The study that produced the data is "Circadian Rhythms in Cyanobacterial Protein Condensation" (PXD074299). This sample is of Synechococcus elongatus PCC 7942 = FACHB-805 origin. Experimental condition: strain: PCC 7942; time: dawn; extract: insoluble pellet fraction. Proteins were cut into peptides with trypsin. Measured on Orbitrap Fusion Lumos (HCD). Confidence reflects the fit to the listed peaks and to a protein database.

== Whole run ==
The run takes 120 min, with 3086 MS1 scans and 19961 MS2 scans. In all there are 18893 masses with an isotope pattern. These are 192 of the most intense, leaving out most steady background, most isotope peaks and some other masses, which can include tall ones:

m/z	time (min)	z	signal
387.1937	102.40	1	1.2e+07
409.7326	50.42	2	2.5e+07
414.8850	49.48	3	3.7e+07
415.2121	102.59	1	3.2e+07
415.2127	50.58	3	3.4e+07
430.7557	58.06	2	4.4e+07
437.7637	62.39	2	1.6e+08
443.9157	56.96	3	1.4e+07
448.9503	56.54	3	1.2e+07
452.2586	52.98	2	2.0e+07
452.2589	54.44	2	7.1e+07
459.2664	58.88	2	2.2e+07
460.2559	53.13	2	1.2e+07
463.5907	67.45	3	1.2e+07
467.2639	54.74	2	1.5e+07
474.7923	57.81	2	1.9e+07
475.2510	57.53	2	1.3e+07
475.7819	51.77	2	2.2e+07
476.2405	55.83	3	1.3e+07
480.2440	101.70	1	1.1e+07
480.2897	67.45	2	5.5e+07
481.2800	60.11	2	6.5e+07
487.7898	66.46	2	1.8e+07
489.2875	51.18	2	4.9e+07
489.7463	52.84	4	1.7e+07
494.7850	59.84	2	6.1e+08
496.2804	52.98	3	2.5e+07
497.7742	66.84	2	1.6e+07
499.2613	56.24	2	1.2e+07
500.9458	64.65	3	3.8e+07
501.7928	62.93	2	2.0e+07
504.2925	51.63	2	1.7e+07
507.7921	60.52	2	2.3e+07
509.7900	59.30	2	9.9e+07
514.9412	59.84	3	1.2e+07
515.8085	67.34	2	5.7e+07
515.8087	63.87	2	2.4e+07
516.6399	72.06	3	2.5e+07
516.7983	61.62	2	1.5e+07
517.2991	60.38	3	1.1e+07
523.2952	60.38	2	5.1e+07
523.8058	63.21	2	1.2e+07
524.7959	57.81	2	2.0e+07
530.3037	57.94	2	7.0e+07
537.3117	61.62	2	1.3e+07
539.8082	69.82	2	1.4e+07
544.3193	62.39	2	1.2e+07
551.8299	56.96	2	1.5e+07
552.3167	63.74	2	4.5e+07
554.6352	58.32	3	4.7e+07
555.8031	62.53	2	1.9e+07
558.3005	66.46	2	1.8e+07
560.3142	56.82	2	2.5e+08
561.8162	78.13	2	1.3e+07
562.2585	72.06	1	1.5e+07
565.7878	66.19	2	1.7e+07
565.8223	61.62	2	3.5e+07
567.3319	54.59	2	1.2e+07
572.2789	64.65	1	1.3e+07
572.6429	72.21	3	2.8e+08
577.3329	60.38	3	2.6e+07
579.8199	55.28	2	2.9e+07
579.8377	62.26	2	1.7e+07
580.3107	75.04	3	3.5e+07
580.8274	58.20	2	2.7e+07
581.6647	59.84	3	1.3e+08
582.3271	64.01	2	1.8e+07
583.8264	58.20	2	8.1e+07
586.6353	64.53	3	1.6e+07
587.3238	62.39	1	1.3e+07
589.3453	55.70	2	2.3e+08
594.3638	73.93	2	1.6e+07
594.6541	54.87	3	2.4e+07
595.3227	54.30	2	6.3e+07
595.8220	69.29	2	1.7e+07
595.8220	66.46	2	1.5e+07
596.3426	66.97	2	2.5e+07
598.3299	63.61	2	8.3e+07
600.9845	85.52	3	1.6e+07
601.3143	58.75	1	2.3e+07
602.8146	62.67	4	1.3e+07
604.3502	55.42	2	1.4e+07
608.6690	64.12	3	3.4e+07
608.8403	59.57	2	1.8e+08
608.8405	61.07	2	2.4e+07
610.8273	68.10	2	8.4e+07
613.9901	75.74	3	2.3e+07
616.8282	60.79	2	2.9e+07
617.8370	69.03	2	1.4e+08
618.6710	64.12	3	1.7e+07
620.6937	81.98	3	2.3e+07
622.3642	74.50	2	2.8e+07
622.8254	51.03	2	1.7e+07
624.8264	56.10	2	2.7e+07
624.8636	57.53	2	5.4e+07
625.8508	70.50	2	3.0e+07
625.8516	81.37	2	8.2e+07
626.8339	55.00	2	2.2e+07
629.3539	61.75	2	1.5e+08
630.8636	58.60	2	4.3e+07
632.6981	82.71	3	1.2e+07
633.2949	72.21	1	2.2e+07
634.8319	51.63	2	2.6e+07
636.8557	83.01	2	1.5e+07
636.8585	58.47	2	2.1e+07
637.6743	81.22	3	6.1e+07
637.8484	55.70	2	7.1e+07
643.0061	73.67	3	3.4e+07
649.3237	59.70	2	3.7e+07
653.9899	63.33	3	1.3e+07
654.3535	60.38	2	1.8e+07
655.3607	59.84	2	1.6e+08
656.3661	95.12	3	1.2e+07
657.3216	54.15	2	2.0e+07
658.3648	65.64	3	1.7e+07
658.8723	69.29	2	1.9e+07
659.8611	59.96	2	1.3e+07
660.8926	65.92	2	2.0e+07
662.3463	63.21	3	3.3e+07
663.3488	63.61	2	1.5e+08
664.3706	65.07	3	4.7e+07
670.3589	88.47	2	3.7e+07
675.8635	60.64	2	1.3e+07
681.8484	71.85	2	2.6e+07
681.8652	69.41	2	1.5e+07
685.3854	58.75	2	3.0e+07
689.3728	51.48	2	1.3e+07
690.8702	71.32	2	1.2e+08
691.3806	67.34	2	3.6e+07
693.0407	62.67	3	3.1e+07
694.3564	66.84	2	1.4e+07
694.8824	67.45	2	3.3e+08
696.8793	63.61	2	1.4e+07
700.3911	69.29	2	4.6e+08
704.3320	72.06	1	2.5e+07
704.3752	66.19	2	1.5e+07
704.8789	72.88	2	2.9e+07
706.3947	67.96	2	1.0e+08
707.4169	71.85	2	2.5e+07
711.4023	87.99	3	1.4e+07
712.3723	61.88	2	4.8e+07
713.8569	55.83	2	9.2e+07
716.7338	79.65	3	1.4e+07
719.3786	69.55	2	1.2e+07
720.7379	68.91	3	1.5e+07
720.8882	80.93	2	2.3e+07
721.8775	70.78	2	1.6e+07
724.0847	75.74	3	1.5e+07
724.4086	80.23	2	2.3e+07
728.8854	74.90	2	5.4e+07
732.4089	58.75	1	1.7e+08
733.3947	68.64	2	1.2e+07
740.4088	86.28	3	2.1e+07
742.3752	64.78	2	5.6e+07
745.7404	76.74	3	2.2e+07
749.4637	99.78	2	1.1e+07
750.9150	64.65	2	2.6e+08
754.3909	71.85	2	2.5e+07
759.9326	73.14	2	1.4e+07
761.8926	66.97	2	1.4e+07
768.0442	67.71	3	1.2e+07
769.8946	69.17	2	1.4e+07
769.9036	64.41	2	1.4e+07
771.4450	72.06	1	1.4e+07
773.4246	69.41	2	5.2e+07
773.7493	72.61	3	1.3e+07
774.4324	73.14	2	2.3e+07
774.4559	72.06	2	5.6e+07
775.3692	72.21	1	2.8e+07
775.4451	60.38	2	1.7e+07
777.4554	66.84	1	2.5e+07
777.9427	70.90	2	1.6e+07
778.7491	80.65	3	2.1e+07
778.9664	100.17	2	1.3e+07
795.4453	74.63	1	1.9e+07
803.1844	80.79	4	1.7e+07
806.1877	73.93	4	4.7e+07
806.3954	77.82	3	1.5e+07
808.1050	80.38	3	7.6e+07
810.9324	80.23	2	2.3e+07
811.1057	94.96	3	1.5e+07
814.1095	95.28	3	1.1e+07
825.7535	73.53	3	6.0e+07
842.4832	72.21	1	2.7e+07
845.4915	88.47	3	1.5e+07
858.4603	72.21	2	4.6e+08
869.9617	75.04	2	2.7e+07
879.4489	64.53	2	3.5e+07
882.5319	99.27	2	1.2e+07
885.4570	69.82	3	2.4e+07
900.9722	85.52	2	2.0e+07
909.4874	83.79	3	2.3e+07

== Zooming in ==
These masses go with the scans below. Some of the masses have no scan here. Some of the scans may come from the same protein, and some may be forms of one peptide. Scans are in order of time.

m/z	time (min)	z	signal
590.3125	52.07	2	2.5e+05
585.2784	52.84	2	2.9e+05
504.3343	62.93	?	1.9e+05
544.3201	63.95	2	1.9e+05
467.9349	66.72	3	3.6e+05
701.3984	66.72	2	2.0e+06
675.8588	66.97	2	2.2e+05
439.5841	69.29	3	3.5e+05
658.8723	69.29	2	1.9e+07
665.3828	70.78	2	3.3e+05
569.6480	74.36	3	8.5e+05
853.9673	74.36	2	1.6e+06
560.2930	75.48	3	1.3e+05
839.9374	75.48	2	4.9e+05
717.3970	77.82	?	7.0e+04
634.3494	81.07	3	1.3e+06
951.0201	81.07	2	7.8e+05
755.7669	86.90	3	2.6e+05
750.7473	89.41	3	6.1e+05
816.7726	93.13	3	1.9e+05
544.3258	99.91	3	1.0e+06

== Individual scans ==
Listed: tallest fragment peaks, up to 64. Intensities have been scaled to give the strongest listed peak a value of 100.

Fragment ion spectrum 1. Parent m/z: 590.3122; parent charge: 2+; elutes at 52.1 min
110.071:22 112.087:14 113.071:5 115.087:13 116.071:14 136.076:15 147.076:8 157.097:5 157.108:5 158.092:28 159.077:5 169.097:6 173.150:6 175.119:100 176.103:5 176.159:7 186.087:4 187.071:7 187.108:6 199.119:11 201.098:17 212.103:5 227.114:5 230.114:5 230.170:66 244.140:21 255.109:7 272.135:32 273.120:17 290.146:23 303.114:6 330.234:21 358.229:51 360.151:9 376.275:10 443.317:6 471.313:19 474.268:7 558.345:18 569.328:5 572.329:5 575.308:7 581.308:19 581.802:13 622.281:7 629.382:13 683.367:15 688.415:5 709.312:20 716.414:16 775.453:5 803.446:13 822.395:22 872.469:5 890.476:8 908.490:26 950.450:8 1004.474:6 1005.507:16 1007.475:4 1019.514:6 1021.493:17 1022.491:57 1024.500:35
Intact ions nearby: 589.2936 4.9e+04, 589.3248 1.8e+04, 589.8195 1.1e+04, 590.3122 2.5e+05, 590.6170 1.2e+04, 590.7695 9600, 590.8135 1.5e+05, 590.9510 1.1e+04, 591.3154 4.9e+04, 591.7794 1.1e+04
Peak annotations:
ion	m/z
y1	175.12
y2	290.15
y6	622.28
y7	709.31
y8	822.40
b1	358.23
b2	471.31
b3	558.35
b4	629.38
b5	716.41
b6	803.45
b7	890.48
b8	1005.51
y1-H2O	157.11
y1-NH3	158.09
y2-H2O	272.14
y2-NH3	273.12
y3-NH3	360.15
b7-H2O	872.47
a1	330.23
a2	443.32
a5	688.42
a6	775.45
p-H2O++	581.31
p-NH3++	581.80
int SA	159.08
imm(R-NH3)	112.09
whole tag	230.17
Top candidate: [TMT6plex]-QISASSSN[Deamidated]R
Match confidence: 99%
From: 3-isopropylmalate dehydratase large subunit (leuC, Q31LZ1)

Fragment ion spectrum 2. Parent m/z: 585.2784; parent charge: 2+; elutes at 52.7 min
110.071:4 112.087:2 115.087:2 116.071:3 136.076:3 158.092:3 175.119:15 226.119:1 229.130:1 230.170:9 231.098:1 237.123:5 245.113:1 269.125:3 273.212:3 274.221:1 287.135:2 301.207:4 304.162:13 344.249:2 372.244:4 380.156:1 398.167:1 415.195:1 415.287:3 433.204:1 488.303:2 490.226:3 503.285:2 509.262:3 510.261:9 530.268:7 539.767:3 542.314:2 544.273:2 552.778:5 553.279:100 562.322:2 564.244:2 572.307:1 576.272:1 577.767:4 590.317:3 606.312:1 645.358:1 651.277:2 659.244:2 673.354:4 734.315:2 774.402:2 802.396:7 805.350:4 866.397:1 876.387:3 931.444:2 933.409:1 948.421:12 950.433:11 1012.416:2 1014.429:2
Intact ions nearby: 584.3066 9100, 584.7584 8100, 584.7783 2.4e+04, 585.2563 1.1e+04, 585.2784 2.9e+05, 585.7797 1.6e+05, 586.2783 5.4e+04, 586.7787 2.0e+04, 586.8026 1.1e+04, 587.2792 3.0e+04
Peak annotations:
ion	m/z
y1	175.12
y2	304.16
y3	433.20
y4	564.24
y5	651.28
b1	301.21
b2	372.24
b4	606.31
b6	866.40
y1-NH3	158.09
y2-NH3	287.14
y3-H2O	415.20
y6-CH4SO	734.32
y7-CH4SO	805.35
b4-CH4SO	542.31
b5-CH4SO	673.35
b6-CH4SO	802.40
b7-CH4SO	931.44
a1	273.21
a2	344.25
p-CH4SO++	553.28
p-H2O++	576.27
imm(R-NH3)	112.09
whole tag	230.17
a1 iso1	274.22
Top candidate: [TMT6plex]-AAM[Oxidation]SMEER
Match confidence: 85%
Lower-ranked matches: [TMT6plex]-AAMSM[Oxidation]EER, probability 15%
From: 3-isopropylmalate dehydratase large subunit (leuC, Q31LZ1)

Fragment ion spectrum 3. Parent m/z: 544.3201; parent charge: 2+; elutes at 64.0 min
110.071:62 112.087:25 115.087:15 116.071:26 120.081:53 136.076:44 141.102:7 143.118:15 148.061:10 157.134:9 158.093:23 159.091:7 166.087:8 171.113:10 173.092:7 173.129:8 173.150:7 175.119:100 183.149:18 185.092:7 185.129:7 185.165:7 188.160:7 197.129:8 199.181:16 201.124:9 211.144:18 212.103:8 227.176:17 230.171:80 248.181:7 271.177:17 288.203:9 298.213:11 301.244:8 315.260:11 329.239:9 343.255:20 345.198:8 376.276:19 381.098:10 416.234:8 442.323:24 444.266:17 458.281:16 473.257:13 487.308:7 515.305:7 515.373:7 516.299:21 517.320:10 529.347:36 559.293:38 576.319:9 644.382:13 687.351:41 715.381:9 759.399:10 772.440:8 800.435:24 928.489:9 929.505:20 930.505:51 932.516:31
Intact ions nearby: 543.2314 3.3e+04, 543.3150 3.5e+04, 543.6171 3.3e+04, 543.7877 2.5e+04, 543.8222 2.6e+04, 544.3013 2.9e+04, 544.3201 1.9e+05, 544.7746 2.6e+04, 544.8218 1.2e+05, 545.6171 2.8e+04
Peak annotations:
ion	m/z
y1	175.12
y2	288.20
y4	529.35
y6	759.40
b1	329.24
b2	444.27
b3	559.29
b4	687.35
b5	800.44
y1-NH3	158.09
y2-NH3	271.18
a1	301.24
a5	772.44
imm(R-NH3)	112.09
whole tag	230.17
Top candidate: [TMT6plex]-VDDQIIR
Match confidence: 99%
From: Carbamoyl phosphate synthase large chain (carB, Q31QC6)

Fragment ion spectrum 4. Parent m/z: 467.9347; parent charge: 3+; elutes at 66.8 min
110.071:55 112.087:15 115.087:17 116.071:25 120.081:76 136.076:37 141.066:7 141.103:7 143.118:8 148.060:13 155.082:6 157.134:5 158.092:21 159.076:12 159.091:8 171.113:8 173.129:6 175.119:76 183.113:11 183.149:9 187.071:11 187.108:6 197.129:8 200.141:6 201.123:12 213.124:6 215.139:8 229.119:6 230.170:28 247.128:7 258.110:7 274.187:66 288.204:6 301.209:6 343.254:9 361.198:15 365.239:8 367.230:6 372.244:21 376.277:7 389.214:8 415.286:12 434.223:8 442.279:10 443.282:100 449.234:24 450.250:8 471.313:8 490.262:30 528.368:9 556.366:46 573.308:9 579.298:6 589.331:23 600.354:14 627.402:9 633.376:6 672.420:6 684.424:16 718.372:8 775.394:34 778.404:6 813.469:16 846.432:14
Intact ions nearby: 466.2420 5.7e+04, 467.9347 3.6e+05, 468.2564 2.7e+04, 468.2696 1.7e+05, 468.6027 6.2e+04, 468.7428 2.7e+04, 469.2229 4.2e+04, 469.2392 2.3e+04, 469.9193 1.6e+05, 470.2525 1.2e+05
Peak annotations:
ion	m/z
y1	175.12
y2	274.19
y3	389.21
y4	490.26
y5	589.33
y6	718.37
y7	775.39
y8	846.43
b1	301.21
b2	372.24
b3	443.28
b4	556.37
b5	627.40
b6	684.42
b7	813.47
y1-NH3	158.09
a3	415.29
a4	528.37
int GE-CO	159.08
int VT-CO	173.13
int VT-H2O	183.11
int GE	187.07
int VT	201.12
int EV	229.12
int AGE	258.11
imm(R-NH3)	112.09
whole tag	230.17
Top candidate: [TMT6plex]-AAAIAGEVTDVR
Match confidence: 99%
From: 3-isopropylmalate dehydratase large subunit (leuC, Q31LZ1)

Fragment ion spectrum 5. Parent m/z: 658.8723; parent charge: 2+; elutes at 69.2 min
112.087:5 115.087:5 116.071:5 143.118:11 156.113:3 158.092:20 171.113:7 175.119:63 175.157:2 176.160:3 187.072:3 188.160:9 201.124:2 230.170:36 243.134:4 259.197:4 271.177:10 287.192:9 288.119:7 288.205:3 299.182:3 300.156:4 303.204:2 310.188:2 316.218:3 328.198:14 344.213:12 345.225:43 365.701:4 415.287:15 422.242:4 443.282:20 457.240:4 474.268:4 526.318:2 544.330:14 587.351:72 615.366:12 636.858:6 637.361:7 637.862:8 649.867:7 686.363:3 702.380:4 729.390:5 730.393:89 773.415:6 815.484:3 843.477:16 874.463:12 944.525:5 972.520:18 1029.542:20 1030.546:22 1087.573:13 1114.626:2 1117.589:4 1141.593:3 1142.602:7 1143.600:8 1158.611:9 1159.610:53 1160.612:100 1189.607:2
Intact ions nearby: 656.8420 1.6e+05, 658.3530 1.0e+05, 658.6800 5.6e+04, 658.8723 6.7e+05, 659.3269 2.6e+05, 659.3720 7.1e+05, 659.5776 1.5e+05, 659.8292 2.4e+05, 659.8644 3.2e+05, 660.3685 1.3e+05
Peak annotations:
ion	m/z
y1	175.12
y2	288.21
y3	345.23
y4	474.27
y5	587.35
y6	702.38
y7	773.42
y8	874.46
y10	1030.55
b1	287.19
b2	344.21
b3	443.28
b4	544.33
b5	615.37
b6	730.39
b7	843.48
b8	972.52
b9	1029.54
y1-NH3	158.09
y2-NH3	271.18
y3-NH3	328.20
y4-NH3	457.24
b4-H2O	526.32
a1	259.20
a2	316.22
a3	415.29
a7	815.48
a8	944.53
p-H2O++	649.87
int GL-CO	143.12
int GL	171.11
int AD	187.07
int VT	201.12
int LE	243.13
int TAD	288.12
int ADL	300.16
imm(R-NH3)	112.09
whole tag	230.17
Top candidate: [TMT6plex]-GGVTADLEGLR
Match confidence: 99%
From: Small ribosomal subunit protein bS1 (rpsA, O33698)

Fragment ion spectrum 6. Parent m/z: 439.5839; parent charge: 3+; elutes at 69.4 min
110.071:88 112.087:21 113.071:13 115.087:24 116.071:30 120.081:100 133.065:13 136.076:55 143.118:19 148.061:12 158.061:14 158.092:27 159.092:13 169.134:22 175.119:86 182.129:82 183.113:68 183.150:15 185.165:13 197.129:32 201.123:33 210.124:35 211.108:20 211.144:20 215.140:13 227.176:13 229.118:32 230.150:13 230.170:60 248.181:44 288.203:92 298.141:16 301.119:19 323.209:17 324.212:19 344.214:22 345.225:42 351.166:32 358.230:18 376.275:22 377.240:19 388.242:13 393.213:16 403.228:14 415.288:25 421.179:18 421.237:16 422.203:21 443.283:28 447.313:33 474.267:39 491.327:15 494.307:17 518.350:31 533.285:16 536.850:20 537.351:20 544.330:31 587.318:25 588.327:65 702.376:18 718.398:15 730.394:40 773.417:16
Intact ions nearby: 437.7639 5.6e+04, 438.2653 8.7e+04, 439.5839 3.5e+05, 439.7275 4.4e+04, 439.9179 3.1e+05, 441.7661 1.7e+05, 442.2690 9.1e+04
The same neutral mass as scan 5, in a different charge state and at about the same time. The peaks in common include that scan's b4, b6, y1, y2, y3, y4, y6 and y7.
Peak annotations:
ion	m/z
y1	175.12
y2	288.20
y3	345.23
y4	474.27
y6	702.38
y7	773.42
b2	344.21
b3	443.28
b4	544.33
b6	730.39
y1-NH3	158.09
a3	415.29
imm(R-NH3)	112.09
whole tag	230.17
Top candidate: [TMT6plex]-GGVTADLEGLR
Match confidence: 99%
From: Small ribosomal subunit protein bS1 (rpsA, O33698)

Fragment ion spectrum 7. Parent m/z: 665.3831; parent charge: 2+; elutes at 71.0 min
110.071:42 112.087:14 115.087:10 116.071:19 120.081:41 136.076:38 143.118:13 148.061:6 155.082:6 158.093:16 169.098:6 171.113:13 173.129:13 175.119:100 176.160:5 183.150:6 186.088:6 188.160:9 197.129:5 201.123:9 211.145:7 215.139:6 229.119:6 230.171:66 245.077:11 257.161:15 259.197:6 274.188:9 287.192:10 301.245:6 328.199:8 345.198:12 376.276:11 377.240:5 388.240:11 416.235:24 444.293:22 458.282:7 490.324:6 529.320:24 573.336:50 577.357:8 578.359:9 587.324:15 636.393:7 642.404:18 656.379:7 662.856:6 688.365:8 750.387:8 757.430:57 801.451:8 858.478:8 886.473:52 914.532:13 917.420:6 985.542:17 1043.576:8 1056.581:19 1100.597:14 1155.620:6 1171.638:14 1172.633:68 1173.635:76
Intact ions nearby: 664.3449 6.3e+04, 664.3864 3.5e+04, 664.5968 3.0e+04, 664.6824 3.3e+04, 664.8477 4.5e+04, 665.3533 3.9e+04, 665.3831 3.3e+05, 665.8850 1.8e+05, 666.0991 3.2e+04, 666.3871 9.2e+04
Peak annotations:
ion	m/z
y1	175.12
y2	274.19
y4	444.29
y5	573.34
y6	688.37
y7	801.45
y8	914.53
y9	1043.58
b1	287.19
b2	416.24
b3	529.32
b4	642.40
b5	757.43
b6	886.47
b7	985.54
b8	1056.58
y1-NH3	158.09
y2-NH3	257.16
y3-NH3	328.20
a1	259.20
a2	388.24
a6	858.48
p-H2O++	656.38
int VA-CO	143.12
int VA	171.11
int ID-CO	201.12
int ID	229.12
int DQ[Deamidated]	245.08
imm(R-NH3)	112.09
whole tag	230.17
Top candidate: [TMT6plex]-GELIDQ[Deamidated]VAVR
Match confidence: 99%
From: Bacterial nucleoid protein Hbs (Synpcc7942_2248, Q31KZ1)

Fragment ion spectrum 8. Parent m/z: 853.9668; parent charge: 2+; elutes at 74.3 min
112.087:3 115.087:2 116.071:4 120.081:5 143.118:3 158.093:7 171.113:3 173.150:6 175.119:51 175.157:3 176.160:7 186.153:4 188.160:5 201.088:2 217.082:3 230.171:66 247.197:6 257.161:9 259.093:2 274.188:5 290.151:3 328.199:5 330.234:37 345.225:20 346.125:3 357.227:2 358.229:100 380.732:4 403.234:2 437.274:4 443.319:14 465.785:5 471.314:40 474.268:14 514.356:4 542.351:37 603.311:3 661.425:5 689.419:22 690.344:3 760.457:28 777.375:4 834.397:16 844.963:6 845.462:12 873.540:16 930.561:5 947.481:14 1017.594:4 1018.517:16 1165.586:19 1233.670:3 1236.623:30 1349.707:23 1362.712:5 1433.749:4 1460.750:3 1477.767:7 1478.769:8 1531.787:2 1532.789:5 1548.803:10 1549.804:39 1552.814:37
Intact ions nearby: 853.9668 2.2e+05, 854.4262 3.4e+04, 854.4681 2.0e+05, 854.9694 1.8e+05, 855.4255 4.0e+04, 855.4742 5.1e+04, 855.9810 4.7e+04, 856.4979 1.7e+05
Peak annotations:
ion	m/z
y1	175.12
y2	274.19
y3	345.23
y4	474.27
y5	603.31
y6	690.34
y7	777.38
y8	834.40
y9	947.48
y10	1018.52
y11	1165.59
y12	1236.62
y13	1349.71
b1	358.23
b2	471.31
b3	542.35
b4	689.42
b5	760.46
b6	873.54
b7	930.56
b8	1017.59
b10	1233.67
b11	1362.71
b12	1433.75
y1-NH3	158.09
y2-NH3	257.16
y3-NH3	328.20
a1	330.23
a2	443.32
a3	514.36
a4	661.43
p-H2O++	844.96
p-NH3++	845.46
int LG-CO	143.12
int LG	171.11
int EA	201.09
int SE	217.08
int EE	259.09
int AFA	290.15
int SEE	346.13
int IAFA	403.23
imm(R-NH3)	112.09
imm(F)	120.08
whole tag	230.17
Top candidate: [TMT6plex]-QIAFALGSSEEAVR
Match confidence: 99%
From: Carbamoyl phosphate synthase large chain (carB, Q31QC6)

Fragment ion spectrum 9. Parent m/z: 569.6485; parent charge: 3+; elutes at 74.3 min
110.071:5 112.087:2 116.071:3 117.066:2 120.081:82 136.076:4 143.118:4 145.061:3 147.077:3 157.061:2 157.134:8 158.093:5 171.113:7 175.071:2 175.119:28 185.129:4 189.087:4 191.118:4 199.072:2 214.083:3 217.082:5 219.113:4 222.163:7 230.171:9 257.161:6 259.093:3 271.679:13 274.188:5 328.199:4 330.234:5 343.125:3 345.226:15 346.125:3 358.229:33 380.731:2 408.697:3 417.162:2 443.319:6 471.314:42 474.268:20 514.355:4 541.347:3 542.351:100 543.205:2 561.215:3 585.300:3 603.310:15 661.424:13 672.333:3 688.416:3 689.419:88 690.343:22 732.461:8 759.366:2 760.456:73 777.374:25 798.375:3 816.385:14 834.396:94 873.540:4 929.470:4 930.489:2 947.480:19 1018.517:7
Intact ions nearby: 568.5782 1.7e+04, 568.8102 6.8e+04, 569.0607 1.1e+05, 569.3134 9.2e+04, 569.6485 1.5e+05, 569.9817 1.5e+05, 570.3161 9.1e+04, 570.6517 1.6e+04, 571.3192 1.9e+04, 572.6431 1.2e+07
Same neutral mass as scan 8, at another charge and at about the same time. The peaks in common include that scan's y3, y4, y5, y6, y7, y8, y9 and y10.
Peak annotations:
ion	m/z
y1	175.12
y2	274.19
y3	345.23
y4	474.27
y5	603.31
y6	690.34
y7	777.37
y8	834.40
y9	947.48
y10	1018.52
b1	358.23
b2	471.31
b3	542.35
b4	689.42
b5	760.46
b6	873.54
y1-NH3	158.09
y2-NH3	257.16
y3-NH3	328.20
y5-H2O	585.30
y6-H2O	672.33
y7-H2O	759.37
y8-H2O	816.39
y8-H2O++	408.70
y9-H2O	929.47
a1	330.23
a2	443.32
a3	514.36
a4	661.42
a5	732.46
int GS-CO	117.07
int LG-CO	143.12
int GS	145.06
int SS-CO	147.08
int SS-H2O	157.06
int IA-CO	157.13
int LG	171.11
int SS	175.07
int IA	185.13
int SE-CO	189.09
int AF-CO	191.12
int SE-H2O	199.07
int SE	217.08
int AF	219.11
int EE	259.09
int SEE	346.13
int SEEA	417.16
imm(R-NH3)	112.09
imm(F)	120.08
whole tag	230.17
y9-H2O iso1	930.49
Top candidate: [TMT6plex]-QIAFALGSSEEAVR
Match confidence: 99%
From: Carbamoyl phosphate synthase large chain (carB, Q31QC6)

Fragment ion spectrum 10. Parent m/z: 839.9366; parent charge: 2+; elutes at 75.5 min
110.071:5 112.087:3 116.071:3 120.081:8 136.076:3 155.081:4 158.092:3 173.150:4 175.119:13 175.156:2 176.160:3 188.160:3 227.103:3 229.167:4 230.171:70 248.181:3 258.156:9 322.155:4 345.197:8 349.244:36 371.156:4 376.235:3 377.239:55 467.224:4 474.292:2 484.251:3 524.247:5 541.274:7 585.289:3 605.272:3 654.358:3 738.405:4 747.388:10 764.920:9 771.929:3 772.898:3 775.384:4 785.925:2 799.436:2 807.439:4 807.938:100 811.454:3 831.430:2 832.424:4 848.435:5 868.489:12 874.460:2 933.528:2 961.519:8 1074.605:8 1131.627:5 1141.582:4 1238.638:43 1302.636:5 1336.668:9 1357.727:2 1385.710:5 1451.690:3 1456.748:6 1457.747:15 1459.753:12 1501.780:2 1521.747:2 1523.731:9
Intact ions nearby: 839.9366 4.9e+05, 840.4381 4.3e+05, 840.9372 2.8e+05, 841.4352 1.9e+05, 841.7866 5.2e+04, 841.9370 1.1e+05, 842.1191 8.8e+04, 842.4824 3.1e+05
Peak annotations:
ion	m/z
y1	175.12
y2	322.16
y5	605.27
y12	1302.64
b1	377.24
b2	474.29
b5	747.39
b6	848.44
b7	961.52
b8	1074.61
b9	1131.63
b11	1357.73
y1-NH3	158.09
y2-CH4SO	258.16
y4-CH4SO	484.25
y5-CH4SO	541.27
y6-CH4SO	654.36
y8-CH4SO	868.49
y11-CH4SO	1141.58
y12-CH4SO	1238.64
a1	349.24
a7	933.53
p-CH4SO++	807.94
int PGTD	371.16
int PGTDTL	585.29
imm(R-NH3)	112.09
imm(F)	120.08
whole tag	230.17
Top candidate: [TMT6plex]-FPGTDTLLGPEM[Oxidation]R
Match confidence: 99%
From: Carbamoyl phosphate synthase large chain (carB, Q31QC6)

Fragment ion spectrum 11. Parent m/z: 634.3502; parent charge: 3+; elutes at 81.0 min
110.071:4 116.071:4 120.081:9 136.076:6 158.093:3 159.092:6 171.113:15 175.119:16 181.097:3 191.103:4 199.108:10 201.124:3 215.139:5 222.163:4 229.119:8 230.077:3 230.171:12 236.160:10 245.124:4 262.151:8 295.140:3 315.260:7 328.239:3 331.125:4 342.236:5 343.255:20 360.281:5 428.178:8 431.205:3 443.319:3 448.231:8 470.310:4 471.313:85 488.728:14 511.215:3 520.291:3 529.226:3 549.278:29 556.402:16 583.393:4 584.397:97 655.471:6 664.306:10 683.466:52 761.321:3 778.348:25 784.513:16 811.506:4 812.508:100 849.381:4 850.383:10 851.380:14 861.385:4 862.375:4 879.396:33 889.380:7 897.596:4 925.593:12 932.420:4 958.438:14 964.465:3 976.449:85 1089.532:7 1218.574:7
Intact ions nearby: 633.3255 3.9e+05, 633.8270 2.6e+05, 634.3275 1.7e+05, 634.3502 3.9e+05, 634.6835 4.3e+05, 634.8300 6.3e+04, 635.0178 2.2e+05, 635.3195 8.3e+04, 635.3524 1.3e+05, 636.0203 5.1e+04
Peak annotations:
ion	m/z
y1	175.12
y2	262.15
y3	448.23
y4	549.28
y5	664.31
y6	778.35
y7	879.40
y8	976.45
y8++	488.73
y9	1089.53
y10	1218.57
b1	343.26
b2	471.31
b3	584.40
b4	683.47
b5	812.51
b6	925.59
y1-NH3	158.09
y2-NH3	245.12
y3-NH3	431.21
y6-NH3	761.32
y7-H2O	861.39
y7-NH3	862.38
y8-H2O	958.44
a1	315.26
a2	443.32
a3	556.40
a4	655.47
a5	784.51
a6	897.60
int PT-CO	171.11
int PT-H2O	181.10
int PT	199.11
int VE-CO	201.12
int VE	229.12
int ND	230.08
int TND	331.13
int PTND	428.18
int PTNDT	529.23
imm(W)	159.09
whole tag	230.17
Top candidate: [TMT6plex]-IQIVELPTNDTWSR
Match confidence: 99%
From: Agmatine deiminase (Synpcc7942_2402, Q31KI7)

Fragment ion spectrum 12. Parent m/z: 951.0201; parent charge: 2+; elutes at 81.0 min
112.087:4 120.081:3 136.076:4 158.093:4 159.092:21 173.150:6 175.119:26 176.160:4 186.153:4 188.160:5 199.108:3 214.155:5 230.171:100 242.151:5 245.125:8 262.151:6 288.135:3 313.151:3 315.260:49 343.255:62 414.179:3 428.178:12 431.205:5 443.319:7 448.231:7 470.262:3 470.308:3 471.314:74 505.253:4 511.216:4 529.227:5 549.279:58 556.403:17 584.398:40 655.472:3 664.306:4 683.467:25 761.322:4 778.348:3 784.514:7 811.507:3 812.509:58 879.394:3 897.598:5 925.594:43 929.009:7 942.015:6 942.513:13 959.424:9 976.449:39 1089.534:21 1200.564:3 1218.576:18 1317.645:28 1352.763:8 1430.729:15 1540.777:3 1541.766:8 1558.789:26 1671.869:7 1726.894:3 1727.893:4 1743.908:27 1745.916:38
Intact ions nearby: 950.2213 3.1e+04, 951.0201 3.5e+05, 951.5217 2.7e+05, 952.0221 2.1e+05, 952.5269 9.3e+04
The same neutral mass as scan 11, in a different charge state and at about the same time. Recurring here: that scan's y3, y4, y5, y6, y7, y8, y9 and y10.
Peak annotations:
ion	m/z
y1	175.12
y2	262.15
y3	448.23
y4	549.28
y5	664.31
y6	778.35
y7	879.39
y8	976.45
y9	1089.53
y10	1218.58
y11	1317.65
y12	1430.73
y13	1558.79
b1	343.26
b2	471.31
b3	584.40
b4	683.47
b5	812.51
b6	925.59
b10	1352.76
y1-NH3	158.09
y2-NH3	245.13
y3-NH3	431.21
y6-NH3	761.32
y8-NH3	959.42
y10-H2O	1200.56
y13-H2O	1540.78
y13-NH3	1541.77
a1	315.26
a2	443.32
a3	556.40
a4	655.47
a5	784.51
a6	897.60
p-H2O++	942.02
p-NH3++	942.51
int PT	199.11
int QI-CO	214.16
int QI	242.15
int TW	288.14
int PTN	313.15
int PTND	428.18
int QIVE	470.26
int PTNDT	529.23
imm(R-NH3)	112.09
imm(W)	159.09
whole tag	230.17
Top candidate: [TMT6plex]-IQIVELPTNDTWSR
Match confidence: 99%
From: Agmatine deiminase (Synpcc7942_2402, Q31KI7)

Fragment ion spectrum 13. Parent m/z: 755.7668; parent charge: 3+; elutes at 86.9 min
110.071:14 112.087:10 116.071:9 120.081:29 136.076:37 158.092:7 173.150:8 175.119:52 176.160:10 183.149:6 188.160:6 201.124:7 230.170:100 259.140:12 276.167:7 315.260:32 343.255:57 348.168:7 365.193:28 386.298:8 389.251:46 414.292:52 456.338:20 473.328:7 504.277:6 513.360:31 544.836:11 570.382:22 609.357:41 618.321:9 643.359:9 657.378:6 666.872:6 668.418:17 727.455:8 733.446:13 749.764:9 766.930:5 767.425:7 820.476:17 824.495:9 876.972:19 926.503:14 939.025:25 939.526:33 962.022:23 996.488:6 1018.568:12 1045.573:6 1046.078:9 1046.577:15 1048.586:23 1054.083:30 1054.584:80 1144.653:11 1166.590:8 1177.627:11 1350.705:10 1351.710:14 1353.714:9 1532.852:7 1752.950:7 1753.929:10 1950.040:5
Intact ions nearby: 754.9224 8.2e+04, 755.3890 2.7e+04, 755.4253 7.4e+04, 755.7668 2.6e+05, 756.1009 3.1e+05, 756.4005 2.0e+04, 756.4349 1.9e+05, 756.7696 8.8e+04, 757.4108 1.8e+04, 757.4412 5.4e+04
Peak annotations:
ion	m/z
y1	175.12
y2	276.17
y3	389.25
y4	504.28
y5	618.32
y7++	544.84
y8++	609.36
y9++	666.87
y11	1532.85
y11++	766.93
y13	1752.95
y13++	876.97
y14++	926.50
y15++	962.02
b1	343.26
b2	414.29
b3	513.36
b4	570.38
b5	733.45
b6	820.48
b8	1048.59
b9	1177.63
b11++	824.50
b13++	939.03
y1-NH3	158.09
y2-NH3	259.14
a1	315.26
a2	386.30
p-H2O+++	749.76
int SL	201.12
imm(R-NH3)	112.09
imm(Y)	136.08
whole tag	230.17
y11++ iso1	767.43
b13++ iso1	939.53
y13 iso1	1753.93
Top candidate: [TMT6plex]-LAVGYSLDELK[TMT6plex]NDITR
Match confidence: 99%
From: Carbamoyl phosphate synthase large chain (carB, Q31QC6)

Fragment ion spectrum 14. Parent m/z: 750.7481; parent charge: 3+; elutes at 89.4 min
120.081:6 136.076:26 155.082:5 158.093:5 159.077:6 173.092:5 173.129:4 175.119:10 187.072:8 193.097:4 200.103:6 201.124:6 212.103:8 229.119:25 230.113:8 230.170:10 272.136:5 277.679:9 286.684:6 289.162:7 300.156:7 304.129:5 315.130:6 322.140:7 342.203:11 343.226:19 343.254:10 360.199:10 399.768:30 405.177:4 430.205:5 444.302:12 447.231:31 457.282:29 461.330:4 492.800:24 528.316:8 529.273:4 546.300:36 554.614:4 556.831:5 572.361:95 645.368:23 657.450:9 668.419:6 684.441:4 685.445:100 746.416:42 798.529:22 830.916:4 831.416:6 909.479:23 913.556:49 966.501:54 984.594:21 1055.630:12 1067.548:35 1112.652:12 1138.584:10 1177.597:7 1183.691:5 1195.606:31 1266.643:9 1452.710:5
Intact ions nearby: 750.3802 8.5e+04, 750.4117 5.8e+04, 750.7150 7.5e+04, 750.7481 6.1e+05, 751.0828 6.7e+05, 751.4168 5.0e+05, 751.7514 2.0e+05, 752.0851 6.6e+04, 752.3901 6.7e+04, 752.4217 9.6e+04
Peak annotations:
ion	m/z
y1	175.12
y3	289.16
y4	360.20
y5	447.23
y6	546.30
y7	645.37
y8	746.42
y9	909.48
y10	966.50
y11	1067.55
y12	1138.58
y13	1195.61
y14	1266.64
y16	1452.71
b1	343.25
b2	444.30
b3	572.36
b4	685.45
b5	798.53
b6	913.56
b7	984.59
b8	1055.63
b9	1112.65
b10	1183.69
y1-NH3	158.09
y3-NH3	272.14
y5-NH3	430.21
y6-NH3	529.27
y13-H2O	1177.60
b4-NH3	668.42
a4	657.45
int AT-H2O	155.08
int TG	159.08
int AT	173.09
int TV-CO	173.13
int DA	187.07
int AAG	200.10
int TV	201.12
int TQ-H2O	212.10
int ID	229.12
int TQ	230.11
int IDA	300.16
int TGY-H2O	304.13
int DAAG	315.13
int TGY	322.14
int IID	342.20
imm(Y)	136.08
whole tag	230.17
Top candidate: [TMT6plex]-ITQIIDAAGATGYTVVSAGGR
Match confidence: 99%
From: Nitrogen regulatory protein P-II (Synpcc7942_1476, Q31N63)

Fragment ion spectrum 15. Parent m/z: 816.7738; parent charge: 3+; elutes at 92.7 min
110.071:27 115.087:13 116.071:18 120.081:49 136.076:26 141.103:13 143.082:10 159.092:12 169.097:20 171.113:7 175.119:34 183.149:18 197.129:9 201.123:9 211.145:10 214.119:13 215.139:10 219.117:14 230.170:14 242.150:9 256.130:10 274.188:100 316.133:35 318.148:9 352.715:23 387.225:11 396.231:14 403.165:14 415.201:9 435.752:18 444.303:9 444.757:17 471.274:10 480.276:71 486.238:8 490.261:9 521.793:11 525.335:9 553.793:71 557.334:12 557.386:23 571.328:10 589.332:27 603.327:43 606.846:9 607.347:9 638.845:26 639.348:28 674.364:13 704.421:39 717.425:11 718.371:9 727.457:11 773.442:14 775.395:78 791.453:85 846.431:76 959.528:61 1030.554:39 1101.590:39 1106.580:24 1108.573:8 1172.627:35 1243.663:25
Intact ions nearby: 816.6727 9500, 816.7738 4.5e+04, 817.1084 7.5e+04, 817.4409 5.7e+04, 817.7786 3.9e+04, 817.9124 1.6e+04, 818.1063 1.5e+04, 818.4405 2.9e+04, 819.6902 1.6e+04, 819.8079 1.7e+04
Against scan 4, this peptide measures about 1046.52 Da heavier. The peaks in common include that scan's y1, y2, y4, y5, y6, y7 and y8.
Peak annotations:
ion	m/z
y1	175.12
y2	274.19
y4	490.26
y5	589.33
y6	718.37
y7	775.40
y8	846.43
y10	1030.55
y11	1101.59
y12	1172.63
y13	1243.66
b2	444.30
b3	557.39
b4	704.42
b5	791.45
b8	1106.58
y8-NH3++	415.20
b5-CH4SO	727.46
b5-H2O	773.44
int AA-CO	115.09
int PA-CO	141.10
int AA	143.08
int PA	169.10
int VA	171.11
int VT	201.12
int AAA	214.12
int VAA	242.15
int SPA	256.13
int PAM[Oxidation]	316.13
int AM[Oxidation]V	318.15
int M[Oxidation]SPA	403.17
int PAM[Oxidation]VA	486.24
whole tag	230.17
Top candidate: [TMT6plex]-TLLM[Oxidation]SPAM[Oxidation]VAAAAIAGEVTDVR
Match confidence: 99%
From: 3-isopropylmalate dehydratase large subunit (leuC, Q31LZ1)

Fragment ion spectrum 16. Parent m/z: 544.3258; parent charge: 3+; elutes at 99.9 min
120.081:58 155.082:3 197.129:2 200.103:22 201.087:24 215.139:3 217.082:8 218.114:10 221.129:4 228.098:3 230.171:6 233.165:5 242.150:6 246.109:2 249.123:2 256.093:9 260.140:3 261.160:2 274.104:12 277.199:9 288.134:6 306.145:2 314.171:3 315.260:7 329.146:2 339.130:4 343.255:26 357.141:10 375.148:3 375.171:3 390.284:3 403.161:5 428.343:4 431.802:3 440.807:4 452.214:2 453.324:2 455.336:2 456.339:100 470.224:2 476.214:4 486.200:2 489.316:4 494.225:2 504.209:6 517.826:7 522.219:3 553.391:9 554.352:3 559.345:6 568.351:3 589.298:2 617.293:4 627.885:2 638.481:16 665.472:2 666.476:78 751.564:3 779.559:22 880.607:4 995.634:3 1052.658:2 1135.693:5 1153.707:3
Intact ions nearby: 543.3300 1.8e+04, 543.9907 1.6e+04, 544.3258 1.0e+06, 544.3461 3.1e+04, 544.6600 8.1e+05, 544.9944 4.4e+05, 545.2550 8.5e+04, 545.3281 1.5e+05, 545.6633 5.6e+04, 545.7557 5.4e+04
Peak annotations:
ion	m/z
y2	218.11
b1	343.26
b2	456.34
b3	553.39
b4	666.48
b5	779.56
b6	880.61
b7	995.63
b8	1052.66
b9	1153.71
y2-H2O	200.10
y2-NH3	201.09
y3-NH3	314.17
b9-H2O	1135.69
a1	315.26
a2	428.34
a4	638.48
a5	751.56
int LT-H2O	197.13
int LT	215.14
int TD	217.08
int TF-CO	221.13
int FL-CO	233.17
int LQ	242.15
int TF	249.12
int TDG-H2O	256.09
int FL	261.16
int TDG	274.10
int GTF-H2O	288.13
int GTF	306.15
int TDGT	375.15
imm(F)	120.08
whole tag	230.17
Top candidate: [TMT6plex]-ILPLLTDGTFLQA
Match confidence: 99%
From: Glucokinase (glk, Q31RR6)

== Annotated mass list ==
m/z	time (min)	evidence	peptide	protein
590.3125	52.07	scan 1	[TMT6plex]-QISASSSN[Deamidated]R	leuC
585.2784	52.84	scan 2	[TMT6plex]-AAM[Oxidation]SMEER (site uncertain)	leuC
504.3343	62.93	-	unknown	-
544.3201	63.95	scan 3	[TMT6plex]-VDDQIIR	carB
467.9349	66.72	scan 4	[TMT6plex]-AAAIAGEVTDVR	leuC
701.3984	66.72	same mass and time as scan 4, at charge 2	[TMT6plex]-AAAIAGEVTDVR	leuC
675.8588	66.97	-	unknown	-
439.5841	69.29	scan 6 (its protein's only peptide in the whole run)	[TMT6plex]-GGVTADLEGLR	rpsA (rests on one peptide)
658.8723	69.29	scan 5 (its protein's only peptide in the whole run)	[TMT6plex]-GGVTADLEGLR	rpsA (rests on one peptide)
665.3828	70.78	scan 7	[TMT6plex]-GELIDQ[Deamidated]VAVR	Bacterial nucleoid protein Hbs (Q31KZ1)
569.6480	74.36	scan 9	[TMT6plex]-QIAFALGSSEEAVR	carB
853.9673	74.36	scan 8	[TMT6plex]-QIAFALGSSEEAVR	carB
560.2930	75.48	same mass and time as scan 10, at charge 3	[TMT6plex]-FPGTDTLLGPEM[Oxidation]R	carB
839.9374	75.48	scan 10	[TMT6plex]-FPGTDTLLGPEM[Oxidation]R	carB
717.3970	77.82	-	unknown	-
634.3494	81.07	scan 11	[TMT6plex]-IQIVELPTNDTWSR	Agmatine deiminase (Q31KI7)
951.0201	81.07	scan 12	[TMT6plex]-IQIVELPTNDTWSR	Agmatine deiminase (Q31KI7)
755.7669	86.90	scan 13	[TMT6plex]-LAVGYSLDELK[TMT6plex]NDITR	carB
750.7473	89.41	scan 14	[TMT6plex]-ITQIIDAAGATGYTVVSAGGR	Nitrogen regulatory protein P-II (Q31N63)
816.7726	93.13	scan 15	[TMT6plex]-TLLM[Oxidation]SPAM[Oxidation]VAAAAIAGEVTDVR	leuC
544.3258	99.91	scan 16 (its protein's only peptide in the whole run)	[TMT6plex]-ILPLLTDGTFLQA	glk (rests on one peptide)

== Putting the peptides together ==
- Scans 1, 2, 4 and 15: 4 peptides of 3-isopropylmalate dehydratase large subunit (leuC, Q31LZ1). These scans cover residues 210-217, 422-430 and 443-464 of its 468 residues.
- Scans 3, 8, 9, 10 and 13: 4 peptides of Carbamoyl phosphate synthase large chain (carB, Q31QC6). These scans cover residues 327-342, 500-513, 923-935 and 1047-1053 of its 1097 residues.